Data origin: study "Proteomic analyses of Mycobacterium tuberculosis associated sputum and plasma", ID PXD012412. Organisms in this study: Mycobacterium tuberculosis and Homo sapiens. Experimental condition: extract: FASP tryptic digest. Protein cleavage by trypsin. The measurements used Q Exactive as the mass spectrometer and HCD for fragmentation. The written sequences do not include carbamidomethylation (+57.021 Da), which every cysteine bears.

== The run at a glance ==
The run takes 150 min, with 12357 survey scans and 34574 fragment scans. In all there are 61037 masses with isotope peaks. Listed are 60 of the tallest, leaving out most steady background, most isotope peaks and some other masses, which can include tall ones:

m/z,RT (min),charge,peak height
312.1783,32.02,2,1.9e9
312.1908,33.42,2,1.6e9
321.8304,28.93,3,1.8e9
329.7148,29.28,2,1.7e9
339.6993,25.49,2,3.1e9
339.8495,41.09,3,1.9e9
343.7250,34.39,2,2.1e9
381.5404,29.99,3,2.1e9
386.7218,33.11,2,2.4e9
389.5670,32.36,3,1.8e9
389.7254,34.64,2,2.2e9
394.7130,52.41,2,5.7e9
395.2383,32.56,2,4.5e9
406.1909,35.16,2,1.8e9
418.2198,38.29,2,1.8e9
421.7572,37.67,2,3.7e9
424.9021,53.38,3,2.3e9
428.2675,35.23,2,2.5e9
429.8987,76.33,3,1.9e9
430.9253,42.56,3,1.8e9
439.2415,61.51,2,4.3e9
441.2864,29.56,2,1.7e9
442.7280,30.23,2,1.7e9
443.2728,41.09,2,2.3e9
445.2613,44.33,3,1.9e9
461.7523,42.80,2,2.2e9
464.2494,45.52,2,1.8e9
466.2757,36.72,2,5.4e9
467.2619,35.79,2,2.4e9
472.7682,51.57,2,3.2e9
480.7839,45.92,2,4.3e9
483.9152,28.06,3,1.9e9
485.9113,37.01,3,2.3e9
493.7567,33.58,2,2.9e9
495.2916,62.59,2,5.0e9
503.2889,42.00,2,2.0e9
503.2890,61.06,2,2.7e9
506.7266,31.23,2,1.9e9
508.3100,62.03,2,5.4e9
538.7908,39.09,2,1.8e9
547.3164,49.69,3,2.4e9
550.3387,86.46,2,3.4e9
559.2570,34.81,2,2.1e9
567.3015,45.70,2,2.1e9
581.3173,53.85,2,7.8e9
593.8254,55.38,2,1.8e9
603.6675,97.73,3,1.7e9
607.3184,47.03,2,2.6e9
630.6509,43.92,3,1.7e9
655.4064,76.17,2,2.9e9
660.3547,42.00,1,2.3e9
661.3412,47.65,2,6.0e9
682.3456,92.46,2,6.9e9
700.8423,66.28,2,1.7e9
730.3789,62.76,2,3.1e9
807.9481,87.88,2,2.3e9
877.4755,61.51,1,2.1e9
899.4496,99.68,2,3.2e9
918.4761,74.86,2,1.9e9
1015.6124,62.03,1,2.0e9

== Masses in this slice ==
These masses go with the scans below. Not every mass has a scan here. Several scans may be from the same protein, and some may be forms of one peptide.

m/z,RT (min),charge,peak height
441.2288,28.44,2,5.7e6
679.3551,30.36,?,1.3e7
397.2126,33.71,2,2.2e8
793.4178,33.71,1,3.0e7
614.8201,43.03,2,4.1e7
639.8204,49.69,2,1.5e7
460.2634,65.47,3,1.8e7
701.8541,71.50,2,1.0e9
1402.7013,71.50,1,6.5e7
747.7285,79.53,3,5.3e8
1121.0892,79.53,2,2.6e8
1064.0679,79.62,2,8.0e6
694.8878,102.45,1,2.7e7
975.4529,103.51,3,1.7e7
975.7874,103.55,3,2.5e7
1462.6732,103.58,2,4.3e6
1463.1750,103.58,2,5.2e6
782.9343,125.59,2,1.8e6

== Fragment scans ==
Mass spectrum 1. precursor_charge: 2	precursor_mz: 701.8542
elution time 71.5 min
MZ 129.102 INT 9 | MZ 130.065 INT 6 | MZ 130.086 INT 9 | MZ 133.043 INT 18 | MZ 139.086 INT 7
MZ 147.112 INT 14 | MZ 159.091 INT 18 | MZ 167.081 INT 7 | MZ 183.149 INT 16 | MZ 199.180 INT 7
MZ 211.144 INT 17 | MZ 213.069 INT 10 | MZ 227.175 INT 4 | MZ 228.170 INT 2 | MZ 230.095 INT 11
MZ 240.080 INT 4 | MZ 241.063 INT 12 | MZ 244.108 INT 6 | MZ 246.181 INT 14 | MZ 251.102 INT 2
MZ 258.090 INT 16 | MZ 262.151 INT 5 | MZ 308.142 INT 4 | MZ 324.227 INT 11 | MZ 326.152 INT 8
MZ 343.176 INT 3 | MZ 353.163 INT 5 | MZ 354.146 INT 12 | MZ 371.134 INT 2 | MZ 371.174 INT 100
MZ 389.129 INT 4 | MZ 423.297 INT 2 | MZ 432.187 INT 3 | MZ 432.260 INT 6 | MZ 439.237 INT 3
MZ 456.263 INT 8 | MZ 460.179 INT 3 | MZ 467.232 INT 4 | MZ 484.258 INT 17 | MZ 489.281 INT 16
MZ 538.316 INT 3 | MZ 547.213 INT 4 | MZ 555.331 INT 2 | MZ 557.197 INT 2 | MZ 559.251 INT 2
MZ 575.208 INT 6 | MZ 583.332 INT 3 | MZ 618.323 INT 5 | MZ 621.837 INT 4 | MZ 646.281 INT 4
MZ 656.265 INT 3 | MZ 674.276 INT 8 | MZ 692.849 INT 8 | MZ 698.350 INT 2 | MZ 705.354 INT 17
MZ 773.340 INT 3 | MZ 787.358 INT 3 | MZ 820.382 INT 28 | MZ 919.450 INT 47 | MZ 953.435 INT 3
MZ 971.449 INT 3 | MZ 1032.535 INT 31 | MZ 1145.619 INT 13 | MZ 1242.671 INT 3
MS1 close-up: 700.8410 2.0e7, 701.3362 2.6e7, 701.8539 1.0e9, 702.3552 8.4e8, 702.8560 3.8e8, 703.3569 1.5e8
Marked peaks: y1 +K 147.112, y2 +V 246.181, y3 +W 432.260, y4 +G 489.281, y5 +E 618.323, y6 +S 705.354, y7 +D 820.382, y8 +V 919.450, y9 +L 1032.535, y10 +L 1145.619, y11 +P 1242.671, y11^2+ 621.837, b2 +CP 258.090, b3 +L 371.174, b4 +L 484.258, b6 +VD 698.350, b9 +SEG 971.449, y1-H2O 129.102, y1-NH3 130.086, y2-H2O 228.170, b2-H2O 240.080, b3-H2O 353.163, b9-H2O 953.435, a1 133.043, a2 230.095, a3 343.176, a4 456.263, prec-H2O^2+ 692.849, internal PL-CO 183.149, internal LL-CO 199.180, internal PL 211.144, internal LL 227.175, internal GW 244.108, internal PLL 324.227, internal DSEG 389.129, internal PLLV 423.297, internal SEGW 460.179, imm(W) 159.091
Peptide: CPLLVDSEGWVK, probability 0.99
Source protein: Polymeric immunoglobulin receptor (PIGR, P01833)

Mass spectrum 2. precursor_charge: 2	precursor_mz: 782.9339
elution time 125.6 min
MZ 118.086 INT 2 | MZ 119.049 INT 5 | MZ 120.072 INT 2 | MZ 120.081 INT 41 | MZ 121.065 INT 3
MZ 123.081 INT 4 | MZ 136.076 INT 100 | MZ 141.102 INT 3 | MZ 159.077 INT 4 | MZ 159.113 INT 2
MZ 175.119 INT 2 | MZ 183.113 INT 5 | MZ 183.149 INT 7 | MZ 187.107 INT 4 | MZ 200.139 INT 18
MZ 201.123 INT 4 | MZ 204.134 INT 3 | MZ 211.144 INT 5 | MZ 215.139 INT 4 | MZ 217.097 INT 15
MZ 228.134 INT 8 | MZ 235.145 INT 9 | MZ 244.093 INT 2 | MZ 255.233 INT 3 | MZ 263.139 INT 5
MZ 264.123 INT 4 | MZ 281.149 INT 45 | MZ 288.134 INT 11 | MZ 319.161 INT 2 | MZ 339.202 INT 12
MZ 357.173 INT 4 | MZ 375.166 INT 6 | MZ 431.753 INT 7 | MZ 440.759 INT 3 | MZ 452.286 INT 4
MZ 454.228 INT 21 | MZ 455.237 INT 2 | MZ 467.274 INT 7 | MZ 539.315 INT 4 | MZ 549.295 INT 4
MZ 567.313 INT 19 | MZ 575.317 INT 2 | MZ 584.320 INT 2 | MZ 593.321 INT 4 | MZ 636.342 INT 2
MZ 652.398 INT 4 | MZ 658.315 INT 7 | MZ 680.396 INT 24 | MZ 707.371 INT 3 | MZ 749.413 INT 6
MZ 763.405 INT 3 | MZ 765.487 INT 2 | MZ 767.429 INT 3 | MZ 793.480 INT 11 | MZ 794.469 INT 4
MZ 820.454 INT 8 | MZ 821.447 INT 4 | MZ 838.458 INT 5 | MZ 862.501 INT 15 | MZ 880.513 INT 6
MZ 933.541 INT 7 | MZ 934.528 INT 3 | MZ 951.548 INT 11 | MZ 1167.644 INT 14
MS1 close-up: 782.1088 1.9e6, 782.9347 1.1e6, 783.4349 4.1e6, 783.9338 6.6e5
Marked peaks: y1 +V 118.086, y2 +Y 281.149, b2 +LP 211.144, b4 +IQ 452.286, b5 +D 567.313, b6 +I 680.396, b7 +L 793.480, b8 +S 880.513, b9 +A 951.548, y2-H2O 263.139, b8-H2O 862.501, b9-H2O 933.541, b9-NH3 934.528, b11-H2O 1167.644, a2 183.149, a5 539.315, a6 652.398, a7 765.487, internal SA 159.077, internal SV-CO 159.113, internal LS-H2O 183.113, internal SV 187.107, internal LS 201.123, internal QD 244.093, internal PIQ 339.202, internal IQD 357.173, internal PIQD 454.228, imm(F) 120.081, imm(Y) 136.076
Peptide: LPIQDILSAFSVYV, probability 0.98
Source protein: Prominin-1 (PROM1, O43490)

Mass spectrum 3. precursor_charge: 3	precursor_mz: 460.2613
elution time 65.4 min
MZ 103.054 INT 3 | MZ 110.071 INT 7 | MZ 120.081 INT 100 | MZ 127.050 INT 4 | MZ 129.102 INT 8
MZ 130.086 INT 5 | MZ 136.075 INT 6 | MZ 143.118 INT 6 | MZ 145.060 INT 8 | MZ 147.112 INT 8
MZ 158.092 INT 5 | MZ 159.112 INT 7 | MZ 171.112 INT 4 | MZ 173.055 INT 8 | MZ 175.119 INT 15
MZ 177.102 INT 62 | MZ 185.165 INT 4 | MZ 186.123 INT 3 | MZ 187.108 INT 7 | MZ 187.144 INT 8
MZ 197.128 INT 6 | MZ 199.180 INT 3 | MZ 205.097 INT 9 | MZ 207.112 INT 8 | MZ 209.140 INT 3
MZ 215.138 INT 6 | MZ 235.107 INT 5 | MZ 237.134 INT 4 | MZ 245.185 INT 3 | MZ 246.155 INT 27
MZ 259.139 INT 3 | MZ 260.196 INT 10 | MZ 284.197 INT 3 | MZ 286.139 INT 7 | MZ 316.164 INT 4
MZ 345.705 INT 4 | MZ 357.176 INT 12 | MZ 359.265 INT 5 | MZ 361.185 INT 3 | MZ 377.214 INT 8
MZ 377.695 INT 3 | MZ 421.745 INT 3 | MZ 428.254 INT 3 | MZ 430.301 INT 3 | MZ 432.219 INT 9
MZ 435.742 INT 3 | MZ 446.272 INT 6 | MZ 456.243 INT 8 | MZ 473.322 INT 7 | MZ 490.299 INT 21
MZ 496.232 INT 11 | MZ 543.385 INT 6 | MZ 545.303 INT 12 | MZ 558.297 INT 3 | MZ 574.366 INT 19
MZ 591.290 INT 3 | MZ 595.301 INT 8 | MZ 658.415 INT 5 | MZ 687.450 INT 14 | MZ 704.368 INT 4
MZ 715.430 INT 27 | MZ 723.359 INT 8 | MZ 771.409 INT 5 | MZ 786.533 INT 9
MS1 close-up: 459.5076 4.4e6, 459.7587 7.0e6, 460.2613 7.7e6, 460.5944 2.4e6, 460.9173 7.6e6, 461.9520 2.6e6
Marked peaks: y1 +K 147.112, y4 +GLR 473.322, y5 +T 574.366, y6 +I 687.450, b2 +DG 173.055, y1-H2O 129.102, y1-NH3 130.086, a2 145.060, imm(F) 120.081
Peptide: DGSFSVVITGLRK, probability 0.99
Source protein: Polymeric immunoglobulin receptor (PIGR, P01833)
Apparently also in the isolation window: RKGTDVNVFNTILTTR [z=4] - y1 175.119, y3 377.214, y4 490.299, b5 558.297, b7 771.409

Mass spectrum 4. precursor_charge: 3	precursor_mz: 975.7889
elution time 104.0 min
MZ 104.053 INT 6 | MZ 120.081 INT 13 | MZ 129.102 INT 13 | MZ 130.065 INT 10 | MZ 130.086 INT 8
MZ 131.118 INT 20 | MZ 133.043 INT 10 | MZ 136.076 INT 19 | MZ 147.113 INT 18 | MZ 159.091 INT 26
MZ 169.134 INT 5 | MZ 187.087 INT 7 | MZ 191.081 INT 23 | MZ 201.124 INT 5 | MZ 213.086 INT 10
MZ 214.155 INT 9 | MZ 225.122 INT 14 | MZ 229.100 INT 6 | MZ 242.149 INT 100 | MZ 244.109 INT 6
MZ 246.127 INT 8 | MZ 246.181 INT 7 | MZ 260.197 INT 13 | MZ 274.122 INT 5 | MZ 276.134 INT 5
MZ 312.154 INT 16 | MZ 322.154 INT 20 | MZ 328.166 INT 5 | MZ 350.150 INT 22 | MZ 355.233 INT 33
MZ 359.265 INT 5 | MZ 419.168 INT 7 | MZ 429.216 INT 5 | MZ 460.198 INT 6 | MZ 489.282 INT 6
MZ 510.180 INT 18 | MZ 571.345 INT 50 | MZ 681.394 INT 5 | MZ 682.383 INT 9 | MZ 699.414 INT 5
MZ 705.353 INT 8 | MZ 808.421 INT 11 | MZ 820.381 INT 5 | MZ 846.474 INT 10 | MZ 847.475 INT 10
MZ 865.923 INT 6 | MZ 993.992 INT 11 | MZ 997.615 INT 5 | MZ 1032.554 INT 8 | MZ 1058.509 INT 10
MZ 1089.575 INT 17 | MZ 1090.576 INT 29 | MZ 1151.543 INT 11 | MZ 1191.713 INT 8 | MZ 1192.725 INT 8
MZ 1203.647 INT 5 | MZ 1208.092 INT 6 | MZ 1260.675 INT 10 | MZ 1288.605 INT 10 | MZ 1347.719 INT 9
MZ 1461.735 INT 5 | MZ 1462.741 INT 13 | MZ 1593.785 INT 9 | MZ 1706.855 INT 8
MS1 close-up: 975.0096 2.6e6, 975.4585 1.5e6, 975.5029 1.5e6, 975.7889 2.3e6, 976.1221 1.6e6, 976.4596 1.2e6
Marked peaks: y1 +K 147.113, y2 +V 246.181, y4 +GW 489.282, y6 +SE 705.353, y7 +D 820.381, y14^2+ 808.421, y15^2+ +N[+0.9840] 865.923, y18^2+ +GAQ 993.992, y19^2+ +E 1058.509, y20^2+ +W 1151.543, y21^2+ +L 1208.092, b2 +YW 350.150, b3 +C 510.180, y1-H2O 129.102, y1-NH3 130.086, a2 322.154, internal LWE 429.216, internal WCL 460.198, imm(C(cam)) 133.043, imm(Y) 136.076, imm(W) 159.091
Peptide: YWCLWEGAQN[+0.9840]GRCPLLVDSEGWVK as its M+1 isotope, probability 0.90
Source protein: Polymeric immunoglobulin receptor (PIGR, P01833)

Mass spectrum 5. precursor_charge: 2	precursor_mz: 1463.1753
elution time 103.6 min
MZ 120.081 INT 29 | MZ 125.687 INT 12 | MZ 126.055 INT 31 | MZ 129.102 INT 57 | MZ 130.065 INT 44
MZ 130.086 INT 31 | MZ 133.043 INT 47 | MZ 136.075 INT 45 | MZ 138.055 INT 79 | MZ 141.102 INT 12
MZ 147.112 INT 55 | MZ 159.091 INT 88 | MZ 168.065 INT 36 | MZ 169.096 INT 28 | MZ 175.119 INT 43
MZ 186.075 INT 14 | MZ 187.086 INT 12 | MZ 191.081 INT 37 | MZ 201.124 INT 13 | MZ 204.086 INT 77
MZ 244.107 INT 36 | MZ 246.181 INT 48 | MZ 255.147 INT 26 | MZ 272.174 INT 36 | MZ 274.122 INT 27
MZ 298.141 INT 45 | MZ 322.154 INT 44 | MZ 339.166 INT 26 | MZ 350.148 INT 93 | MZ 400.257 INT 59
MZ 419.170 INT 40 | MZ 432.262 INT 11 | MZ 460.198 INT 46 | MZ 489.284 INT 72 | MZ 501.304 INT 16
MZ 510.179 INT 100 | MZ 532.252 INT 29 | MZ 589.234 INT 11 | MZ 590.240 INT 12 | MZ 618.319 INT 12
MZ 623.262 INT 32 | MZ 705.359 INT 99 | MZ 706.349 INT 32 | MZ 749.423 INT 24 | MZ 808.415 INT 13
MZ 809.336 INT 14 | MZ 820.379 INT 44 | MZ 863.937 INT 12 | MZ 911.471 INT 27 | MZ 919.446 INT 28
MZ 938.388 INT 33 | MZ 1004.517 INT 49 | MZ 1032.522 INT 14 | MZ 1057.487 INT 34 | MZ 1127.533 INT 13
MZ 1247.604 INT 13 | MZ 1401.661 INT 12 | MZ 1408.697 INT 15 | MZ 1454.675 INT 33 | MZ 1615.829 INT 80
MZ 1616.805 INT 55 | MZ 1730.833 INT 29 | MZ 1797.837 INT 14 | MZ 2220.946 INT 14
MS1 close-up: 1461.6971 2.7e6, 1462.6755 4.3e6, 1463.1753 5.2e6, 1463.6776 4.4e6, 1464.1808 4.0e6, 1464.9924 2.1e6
Marked peaks: y1 +K 147.112, y2 +V 246.181, y3 +W 432.262, y4 +G 489.284, y5 +E 618.319, y6 +S 705.359, y7 +D 820.379, y8 +V 919.446, y9 +L 1032.522, y14 1615.829, y14^2+ 808.415, y15 +N[+0.9840] 1730.833, b2 +YW 350.148, b3 +C 510.179, b4 +L 623.262, b5 +W 809.336, b6 +E 938.388, y1-H2O 129.102, y1-NH3 130.086, a2 322.154, internal GW 244.107, internal CL 274.122, internal WCL 460.198, imm(C(cam)) 133.043, imm(Y) 136.075, imm(W) 159.091
Peptide: YWCLWEGAQN[+0.9840]GRCPLLVDSEGWVK as its M+1 isotope, probability 0.90
Source protein: Polymeric immunoglobulin receptor (PIGR, P01833)

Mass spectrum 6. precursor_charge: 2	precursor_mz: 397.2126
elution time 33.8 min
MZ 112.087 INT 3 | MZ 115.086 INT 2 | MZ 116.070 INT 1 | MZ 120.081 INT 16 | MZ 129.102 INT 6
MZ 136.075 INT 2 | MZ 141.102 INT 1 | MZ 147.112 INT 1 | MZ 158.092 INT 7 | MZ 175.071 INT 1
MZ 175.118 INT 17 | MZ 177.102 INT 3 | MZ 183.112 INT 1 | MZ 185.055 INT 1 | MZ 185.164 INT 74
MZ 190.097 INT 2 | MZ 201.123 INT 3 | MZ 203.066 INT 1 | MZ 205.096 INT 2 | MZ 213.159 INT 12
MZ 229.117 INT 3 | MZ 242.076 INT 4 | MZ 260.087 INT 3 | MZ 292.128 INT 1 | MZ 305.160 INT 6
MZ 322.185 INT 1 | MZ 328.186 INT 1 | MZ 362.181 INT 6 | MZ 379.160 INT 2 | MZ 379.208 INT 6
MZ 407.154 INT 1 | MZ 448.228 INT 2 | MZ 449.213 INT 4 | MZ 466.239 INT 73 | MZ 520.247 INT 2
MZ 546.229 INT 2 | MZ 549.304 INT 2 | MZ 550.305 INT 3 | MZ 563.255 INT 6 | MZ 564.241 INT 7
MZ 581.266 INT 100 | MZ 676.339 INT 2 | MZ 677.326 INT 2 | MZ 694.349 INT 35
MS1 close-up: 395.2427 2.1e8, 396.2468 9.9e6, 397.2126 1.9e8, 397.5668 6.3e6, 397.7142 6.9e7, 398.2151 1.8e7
Marked peaks: y1 +R 175.118, y2 +F 322.185, y3 +G 379.208, y4 +S 466.239, y5 +D 581.266, y6 +L 694.349, b2 +VL 213.159, b3 +D 328.186, y1-NH3 158.092, y2-NH3 305.160, y3-NH3 362.181, y4-H2O 448.228, y4-NH3 449.213, y5-H2O 563.255, y5-NH3 564.241, y6-H2O 676.339, y6-NH3 677.326, a2 185.164, internal DS-CO 175.071, internal GF-CO 177.102, internal DS-H2O 185.055, internal LD-CO 201.123, internal DS 203.066, internal GF 205.096, internal LD 229.117, internal DSG-H2O 242.076, internal DSG 260.087, internal SGF 292.128, internal DSGF 407.154, imm(R-NH3) 112.087, imm(F) 120.081
Peptide: VLDSGFR, probability 0.99
Source protein: Polymeric immunoglobulin receptor (PIGR, P01833)

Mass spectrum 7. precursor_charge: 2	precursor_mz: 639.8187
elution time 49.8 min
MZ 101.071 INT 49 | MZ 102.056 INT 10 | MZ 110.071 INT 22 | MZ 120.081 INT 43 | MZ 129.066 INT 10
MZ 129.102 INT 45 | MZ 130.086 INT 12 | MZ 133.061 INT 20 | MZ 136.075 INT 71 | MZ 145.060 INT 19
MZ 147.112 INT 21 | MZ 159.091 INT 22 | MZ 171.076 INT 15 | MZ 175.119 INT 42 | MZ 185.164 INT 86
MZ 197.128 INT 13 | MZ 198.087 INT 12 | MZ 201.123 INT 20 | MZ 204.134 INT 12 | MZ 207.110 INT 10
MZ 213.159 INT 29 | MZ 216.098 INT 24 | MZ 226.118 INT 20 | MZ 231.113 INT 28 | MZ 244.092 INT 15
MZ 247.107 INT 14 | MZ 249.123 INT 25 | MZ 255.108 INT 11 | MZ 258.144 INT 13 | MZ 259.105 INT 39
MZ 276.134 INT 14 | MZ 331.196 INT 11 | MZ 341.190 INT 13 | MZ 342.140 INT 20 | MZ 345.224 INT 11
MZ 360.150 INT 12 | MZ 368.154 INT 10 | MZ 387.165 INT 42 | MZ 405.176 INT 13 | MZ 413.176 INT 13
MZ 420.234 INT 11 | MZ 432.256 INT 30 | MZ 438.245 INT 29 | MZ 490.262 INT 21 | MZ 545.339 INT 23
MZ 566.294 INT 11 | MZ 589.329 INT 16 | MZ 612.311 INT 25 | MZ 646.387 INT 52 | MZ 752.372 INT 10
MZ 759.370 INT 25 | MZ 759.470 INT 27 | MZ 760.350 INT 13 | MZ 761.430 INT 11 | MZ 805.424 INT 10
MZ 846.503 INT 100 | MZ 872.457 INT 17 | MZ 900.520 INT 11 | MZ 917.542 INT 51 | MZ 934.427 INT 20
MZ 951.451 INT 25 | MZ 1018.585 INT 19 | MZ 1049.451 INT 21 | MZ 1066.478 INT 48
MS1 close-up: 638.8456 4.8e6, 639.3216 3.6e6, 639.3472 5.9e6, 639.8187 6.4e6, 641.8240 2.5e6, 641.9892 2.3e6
Marked peaks: y1 +N 133.061, y8 951.451, y9 +D 1066.478, b2 +VL 213.159, y2-H2O 244.092, y8-NH3 934.427, y9-NH3 1049.451, a2 185.164, imm(E) 102.056, imm(F) 120.081
Peptide: VLDSGFREIEN, probability 0.50
Source protein: Polymeric immunoglobulin receptor (PIGR, P01833), if the peptide is right

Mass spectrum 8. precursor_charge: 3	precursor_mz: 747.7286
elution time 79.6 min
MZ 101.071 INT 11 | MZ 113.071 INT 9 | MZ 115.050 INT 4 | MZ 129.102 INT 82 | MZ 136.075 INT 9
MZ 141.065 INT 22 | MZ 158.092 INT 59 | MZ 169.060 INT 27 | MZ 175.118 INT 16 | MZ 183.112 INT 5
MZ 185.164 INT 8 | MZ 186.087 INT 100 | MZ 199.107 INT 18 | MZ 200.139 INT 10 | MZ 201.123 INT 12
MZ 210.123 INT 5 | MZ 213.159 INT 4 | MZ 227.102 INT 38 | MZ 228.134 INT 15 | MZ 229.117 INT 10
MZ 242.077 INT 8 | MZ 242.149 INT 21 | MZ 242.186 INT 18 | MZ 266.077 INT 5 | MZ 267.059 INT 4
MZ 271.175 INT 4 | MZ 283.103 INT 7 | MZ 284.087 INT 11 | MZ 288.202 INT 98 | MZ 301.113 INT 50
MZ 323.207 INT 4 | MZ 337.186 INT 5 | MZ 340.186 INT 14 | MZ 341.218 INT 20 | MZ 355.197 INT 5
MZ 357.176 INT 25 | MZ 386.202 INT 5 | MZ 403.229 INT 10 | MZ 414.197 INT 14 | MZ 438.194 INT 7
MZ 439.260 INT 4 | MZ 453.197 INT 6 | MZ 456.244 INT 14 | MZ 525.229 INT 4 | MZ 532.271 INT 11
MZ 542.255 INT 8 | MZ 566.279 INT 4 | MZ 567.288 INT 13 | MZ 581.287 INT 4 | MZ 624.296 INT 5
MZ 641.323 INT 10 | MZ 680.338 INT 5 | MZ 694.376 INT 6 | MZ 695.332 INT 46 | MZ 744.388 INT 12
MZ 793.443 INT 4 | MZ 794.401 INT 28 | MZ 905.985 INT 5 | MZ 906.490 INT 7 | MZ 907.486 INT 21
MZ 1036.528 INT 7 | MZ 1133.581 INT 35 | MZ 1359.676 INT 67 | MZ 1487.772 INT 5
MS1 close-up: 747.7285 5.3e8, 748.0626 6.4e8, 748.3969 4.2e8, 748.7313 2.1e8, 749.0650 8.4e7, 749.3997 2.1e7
Marked peaks: y1 +R 175.118, y2 +L 288.202, y3 +D 403.229, y4 +E 532.271, y5 +Y 695.332, y6 +V 794.401, y7 +L 907.486, y8 +E 1036.528, y9 +P 1133.581, y11 +PE 1359.676, y11^2+ 680.338, y12 +K 1487.772, y12^2+ 744.388, b2 +NA 186.087, b3 +D 301.113, b4 +L 414.197, b5 +Q 542.255, b6 +V 641.323, y2-NH3 271.175, y3-NH3 386.202, y15-NH3^2+ 905.985, b2-NH3 169.060, b3-H2O 283.103, b3-NH3 284.087, b5-NH3 525.229, b6-NH3 624.296, a2 158.092, internal VL-CO 185.164, internal PE-CO 199.107, internal QV-CO 200.139, internal DL-CO 201.123, internal VL 213.159, internal PE 227.102, internal QV 228.134, internal DL 229.117, internal LQ 242.149, internal LK 242.186, internal KPE-H2O 337.186, internal PEL 340.186, internal LQV 341.218, internal KPE 355.197, internal DLQ 357.176, internal PEPE 453.197, internal DLQV 456.244, internal PEPEL 566.279, imm(Q) 101.071, imm(Y) 136.075, y15-NH3^2+ iso1 906.490
Peptide: NADLQVLKPEPELVYEDLR, probability 0.99
Source protein: Polymeric immunoglobulin receptor (PIGR, P01833)

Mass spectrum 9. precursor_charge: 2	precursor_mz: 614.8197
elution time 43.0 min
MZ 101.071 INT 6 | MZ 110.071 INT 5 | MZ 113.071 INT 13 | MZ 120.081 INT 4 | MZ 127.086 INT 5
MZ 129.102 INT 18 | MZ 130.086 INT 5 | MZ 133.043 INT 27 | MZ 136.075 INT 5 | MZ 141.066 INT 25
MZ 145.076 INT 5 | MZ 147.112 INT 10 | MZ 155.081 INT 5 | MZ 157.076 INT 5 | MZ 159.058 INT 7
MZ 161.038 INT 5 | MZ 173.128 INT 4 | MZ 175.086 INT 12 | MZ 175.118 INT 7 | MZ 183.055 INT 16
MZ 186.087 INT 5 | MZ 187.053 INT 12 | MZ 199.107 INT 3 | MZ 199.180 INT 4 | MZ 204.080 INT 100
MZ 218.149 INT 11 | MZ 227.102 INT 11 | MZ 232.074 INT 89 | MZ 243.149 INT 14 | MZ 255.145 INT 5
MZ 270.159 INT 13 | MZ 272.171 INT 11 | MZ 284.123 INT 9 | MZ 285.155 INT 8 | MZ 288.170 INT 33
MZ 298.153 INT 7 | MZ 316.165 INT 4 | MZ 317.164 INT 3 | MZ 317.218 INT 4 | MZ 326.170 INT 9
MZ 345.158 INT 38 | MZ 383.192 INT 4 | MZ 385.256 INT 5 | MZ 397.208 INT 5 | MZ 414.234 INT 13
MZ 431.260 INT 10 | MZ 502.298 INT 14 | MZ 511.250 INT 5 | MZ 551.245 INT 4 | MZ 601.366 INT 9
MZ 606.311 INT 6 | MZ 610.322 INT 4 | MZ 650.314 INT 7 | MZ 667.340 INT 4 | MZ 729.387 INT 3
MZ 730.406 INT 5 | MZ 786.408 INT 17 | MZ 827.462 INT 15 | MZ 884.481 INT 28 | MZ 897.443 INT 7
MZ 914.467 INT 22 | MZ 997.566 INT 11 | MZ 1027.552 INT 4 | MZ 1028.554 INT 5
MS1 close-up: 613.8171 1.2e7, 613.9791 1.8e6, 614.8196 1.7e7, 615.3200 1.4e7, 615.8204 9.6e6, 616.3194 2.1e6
Marked peaks: y1 +K 147.112, y2 +A 218.149, y3 +V 317.218, y4 +N 431.260, y5 +A 502.298, y6 +V 601.366, y7 +E 730.406, y8 +P 827.462, y8^2+ 414.234, y9 +G 884.481, y10 +L 997.566, b2 +CA 232.074, b3 +L 345.158, y1-H2O 129.102, y1-NH3 130.086, a1 133.043, a2 204.080, a3 317.164, prec-NH3^2+ 606.311, internal GP-CO 127.086, internal GP 155.081, internal AN 186.087, internal PE-CO 199.107, internal PE 227.102, internal GPE 284.123, internal VAN 285.155, internal PEV 326.170, internal GPEV 383.192, internal LGPE 397.208, internal PEVAN 511.250, internal PEVANV 610.322
Peptide: CALGPEVANVAK, probability 0.99
Source protein: Polymeric immunoglobulin receptor (PIGR, P01833)

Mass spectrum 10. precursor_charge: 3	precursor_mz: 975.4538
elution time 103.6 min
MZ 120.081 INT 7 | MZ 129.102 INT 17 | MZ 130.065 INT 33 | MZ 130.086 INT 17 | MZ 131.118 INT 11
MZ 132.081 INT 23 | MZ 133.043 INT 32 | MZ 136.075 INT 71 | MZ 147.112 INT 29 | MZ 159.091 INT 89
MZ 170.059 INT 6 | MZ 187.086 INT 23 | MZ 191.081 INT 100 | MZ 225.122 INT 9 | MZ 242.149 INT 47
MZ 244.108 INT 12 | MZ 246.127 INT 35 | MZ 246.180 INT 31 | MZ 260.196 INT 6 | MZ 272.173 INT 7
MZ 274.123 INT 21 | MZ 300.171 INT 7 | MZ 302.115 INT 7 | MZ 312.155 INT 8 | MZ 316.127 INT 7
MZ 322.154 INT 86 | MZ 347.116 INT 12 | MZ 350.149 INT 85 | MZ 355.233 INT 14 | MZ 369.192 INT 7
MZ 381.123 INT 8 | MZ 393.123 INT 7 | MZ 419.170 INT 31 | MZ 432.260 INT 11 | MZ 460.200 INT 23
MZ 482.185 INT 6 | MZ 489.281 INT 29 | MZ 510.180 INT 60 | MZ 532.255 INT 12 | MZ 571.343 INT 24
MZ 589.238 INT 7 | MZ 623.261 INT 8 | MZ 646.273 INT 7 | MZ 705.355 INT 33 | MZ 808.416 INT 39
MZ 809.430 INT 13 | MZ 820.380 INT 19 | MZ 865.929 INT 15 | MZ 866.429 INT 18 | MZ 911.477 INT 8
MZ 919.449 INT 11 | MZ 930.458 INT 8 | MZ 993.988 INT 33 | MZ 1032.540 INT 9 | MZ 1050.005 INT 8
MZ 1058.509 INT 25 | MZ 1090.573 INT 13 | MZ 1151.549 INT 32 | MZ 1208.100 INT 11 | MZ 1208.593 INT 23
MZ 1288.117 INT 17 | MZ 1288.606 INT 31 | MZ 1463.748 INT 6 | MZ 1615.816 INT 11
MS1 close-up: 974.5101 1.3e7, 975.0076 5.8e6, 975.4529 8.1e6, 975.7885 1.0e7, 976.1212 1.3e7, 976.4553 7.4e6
Against scan 1, the neutral mass is about 1521.65 Da heavier. Recurring here: that scan's y1, y2, y3, y4, y6, y7, y8 and y9.
Marked peaks: y1 +K 147.112, y2 +V 246.180, y3 +W 432.260, y4 +G 489.281, y6 +SE 705.355, y7 +D 820.380, y8 +V 919.449, y9 +L 1032.540, y14 1615.816, y14^2+ 808.416, y15^2+ +N[+0.9840] 865.929, y18^2+ +GAQ 993.988, y19^2+ +E 1058.509, y20^2+ +W 1151.549, y21^2+ +L 1208.100, y22^2+ +C 1288.117, b2 +YW 350.149, b3 +C 510.180, b4 +L 623.261, y1-H2O 129.102, y1-NH3 130.086, a2 322.154, a3 482.185, internal GW 244.108, internal CL-CO 246.127, internal LW-CO 272.173, internal CL 274.123, internal LW 300.171, internal WE 316.127, internal WC 347.116, internal WCL 460.200, imm(C(cam)) 133.043, imm(Y) 136.075, imm(W) 159.091, y15^2+ iso1 866.429, y21^2+ iso1 1208.593
Peptide: YWCLWEGAQN[+0.9840]GRCPLLVDSEGWVK, probability 0.99
Source protein: Polymeric immunoglobulin receptor (PIGR, P01833)

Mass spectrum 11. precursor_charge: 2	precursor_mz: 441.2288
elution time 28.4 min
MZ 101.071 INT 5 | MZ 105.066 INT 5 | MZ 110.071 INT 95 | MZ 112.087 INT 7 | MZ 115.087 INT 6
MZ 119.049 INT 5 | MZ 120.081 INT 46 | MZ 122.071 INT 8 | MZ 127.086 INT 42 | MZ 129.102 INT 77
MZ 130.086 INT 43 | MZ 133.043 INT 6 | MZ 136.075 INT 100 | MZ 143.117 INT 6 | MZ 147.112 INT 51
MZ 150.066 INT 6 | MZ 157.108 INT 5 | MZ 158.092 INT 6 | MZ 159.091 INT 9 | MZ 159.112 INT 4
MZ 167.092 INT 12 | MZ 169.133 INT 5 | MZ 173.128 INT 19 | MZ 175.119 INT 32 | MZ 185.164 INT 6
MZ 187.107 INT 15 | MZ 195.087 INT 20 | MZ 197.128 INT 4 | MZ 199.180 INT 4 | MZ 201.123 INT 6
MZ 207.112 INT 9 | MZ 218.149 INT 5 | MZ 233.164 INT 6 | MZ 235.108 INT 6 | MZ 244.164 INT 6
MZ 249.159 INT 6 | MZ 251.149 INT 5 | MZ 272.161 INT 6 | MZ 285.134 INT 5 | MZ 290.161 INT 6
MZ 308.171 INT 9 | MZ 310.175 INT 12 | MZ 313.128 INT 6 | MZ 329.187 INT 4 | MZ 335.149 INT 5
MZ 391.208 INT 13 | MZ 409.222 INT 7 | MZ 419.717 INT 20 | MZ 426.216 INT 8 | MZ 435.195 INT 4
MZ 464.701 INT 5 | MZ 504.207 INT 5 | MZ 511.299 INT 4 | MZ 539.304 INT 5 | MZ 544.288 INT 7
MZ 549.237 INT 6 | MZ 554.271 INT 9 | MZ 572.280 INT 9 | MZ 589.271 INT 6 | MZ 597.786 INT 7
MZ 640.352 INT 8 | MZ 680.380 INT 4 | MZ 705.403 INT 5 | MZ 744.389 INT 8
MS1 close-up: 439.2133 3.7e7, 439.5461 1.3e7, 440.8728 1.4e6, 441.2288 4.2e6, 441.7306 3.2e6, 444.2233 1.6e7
Marked peaks: y1 +K 147.112, y2 +Y 310.175, y6 744.389, b2 +HG 195.087, b3 +I 308.171, b4 +T 409.222, b5 +Y 572.280, y1-H2O 129.102, y1-NH3 130.086, b3-H2O 290.161, b4-H2O 391.208, b5-H2O 554.271, a2 167.092, a5 544.288, internal GIT 272.161, imm(H) 110.071, imm(Y) 136.075
Peptide: HGITYYK, probability 0.99
Source protein: Ceruloplasmin (CP, P00450)

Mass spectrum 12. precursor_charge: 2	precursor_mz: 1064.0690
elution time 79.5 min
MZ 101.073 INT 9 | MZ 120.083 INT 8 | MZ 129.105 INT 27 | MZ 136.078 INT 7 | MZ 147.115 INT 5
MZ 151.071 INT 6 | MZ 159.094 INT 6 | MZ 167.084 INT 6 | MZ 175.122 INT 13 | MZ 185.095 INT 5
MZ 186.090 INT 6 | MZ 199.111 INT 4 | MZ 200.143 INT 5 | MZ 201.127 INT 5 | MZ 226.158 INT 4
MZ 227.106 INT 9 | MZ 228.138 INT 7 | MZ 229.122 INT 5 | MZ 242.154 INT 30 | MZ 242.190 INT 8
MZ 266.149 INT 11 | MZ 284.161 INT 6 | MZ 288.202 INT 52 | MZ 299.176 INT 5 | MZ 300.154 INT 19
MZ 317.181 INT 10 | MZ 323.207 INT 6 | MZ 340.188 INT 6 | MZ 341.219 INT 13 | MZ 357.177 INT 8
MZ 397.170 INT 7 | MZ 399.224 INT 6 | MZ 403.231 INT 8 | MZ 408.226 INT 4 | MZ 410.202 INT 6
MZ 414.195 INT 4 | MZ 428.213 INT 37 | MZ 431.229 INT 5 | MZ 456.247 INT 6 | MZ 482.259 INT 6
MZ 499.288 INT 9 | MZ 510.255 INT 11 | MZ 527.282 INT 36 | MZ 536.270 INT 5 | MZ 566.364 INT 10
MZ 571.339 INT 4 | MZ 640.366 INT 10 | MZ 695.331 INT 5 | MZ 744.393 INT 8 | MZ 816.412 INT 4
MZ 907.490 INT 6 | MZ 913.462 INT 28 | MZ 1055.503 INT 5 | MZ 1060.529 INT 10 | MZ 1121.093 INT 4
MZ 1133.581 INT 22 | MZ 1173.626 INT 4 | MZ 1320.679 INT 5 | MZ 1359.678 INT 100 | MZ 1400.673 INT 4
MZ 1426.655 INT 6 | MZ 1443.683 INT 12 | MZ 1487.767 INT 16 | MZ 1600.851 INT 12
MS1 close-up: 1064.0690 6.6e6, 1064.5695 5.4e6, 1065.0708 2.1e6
Compared with scan 8, the neutral mass is about 114.04 Da lighter. Shared peaks include that scan's y2, y3, y5, y7, y9, y11, y12 and y12^2+. Shifted by that mass: that scan's b4 to 300.154 (b3 here), b5 to 428.213 (b4 here), b6 to 527.282 (b5 here).
Marked peaks: y1 +R 175.122, y2 +L 288.202, y3 +D 403.231, y5 +YE 695.331, y7 +LV 907.490, y9 +PE 1133.581, y11 +PE 1359.678, y12 +K 1487.767, y12^2+ 744.393, y13 +L 1600.851, b3 +ADL 300.154, b4 +Q 428.213, b5 +V 527.282, b6 +L 640.366, b4-H2O 410.202, b5-NH3 510.255, a5 499.288, internal PEL 340.188, internal LQV 341.219, internal DLQ 357.177, internal DLQV 456.247, imm(Y) 136.078
Peptide: ADLQVLKPEPELVYEDLR, probability 0.99
Source protein: Polymeric immunoglobulin receptor (PIGR, P01833)

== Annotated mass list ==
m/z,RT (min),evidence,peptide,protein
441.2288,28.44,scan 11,HGITYYK,CP
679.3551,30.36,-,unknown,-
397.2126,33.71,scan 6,VLDSGFR,PIGR
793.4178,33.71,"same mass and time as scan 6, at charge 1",VLDSGFR,PIGR
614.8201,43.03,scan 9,CALGPEVANVAK,PIGR
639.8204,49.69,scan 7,VLDSGFREIEN (only a guess),"PIGR, if the peptide is right"
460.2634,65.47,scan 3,DGSFSVVITGLRK,PIGR
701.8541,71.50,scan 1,CPLLVDSEGWVK,PIGR
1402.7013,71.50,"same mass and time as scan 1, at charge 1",CPLLVDSEGWVK,PIGR
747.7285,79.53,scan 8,NADLQVLKPEPELVYEDLR,PIGR
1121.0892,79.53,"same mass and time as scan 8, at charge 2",NADLQVLKPEPELVYEDLR,PIGR
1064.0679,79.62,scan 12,ADLQVLKPEPELVYEDLR,PIGR
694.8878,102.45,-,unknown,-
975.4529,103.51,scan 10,YWCLWEGAQN[+0.9840]GRCPLLVDSEGWVK,PIGR
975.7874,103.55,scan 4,YWCLWEGAQN[+0.9840]GRCPLLVDSEGWVK as its M+1 isotope,PIGR
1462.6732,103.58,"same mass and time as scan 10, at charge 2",YWCLWEGAQN[+0.9840]GRCPLLVDSEGWVK,PIGR
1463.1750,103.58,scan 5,YWCLWEGAQN[+0.9840]GRCPLLVDSEGWVK as its M+1 isotope,PIGR
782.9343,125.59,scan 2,LPIQDILSAFSVYV,PROM1

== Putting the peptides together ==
- Scans 1, 3, 4, 5, 6, 8, 9, 10 and 12: 7 peptides of Polymeric immunoglobulin receptor (PIGR, P01833). These scans cover residues 232-250, 257-268, 305-317, 383-406 and 586-592 of its 764 residues. Scan 7 may belong here too.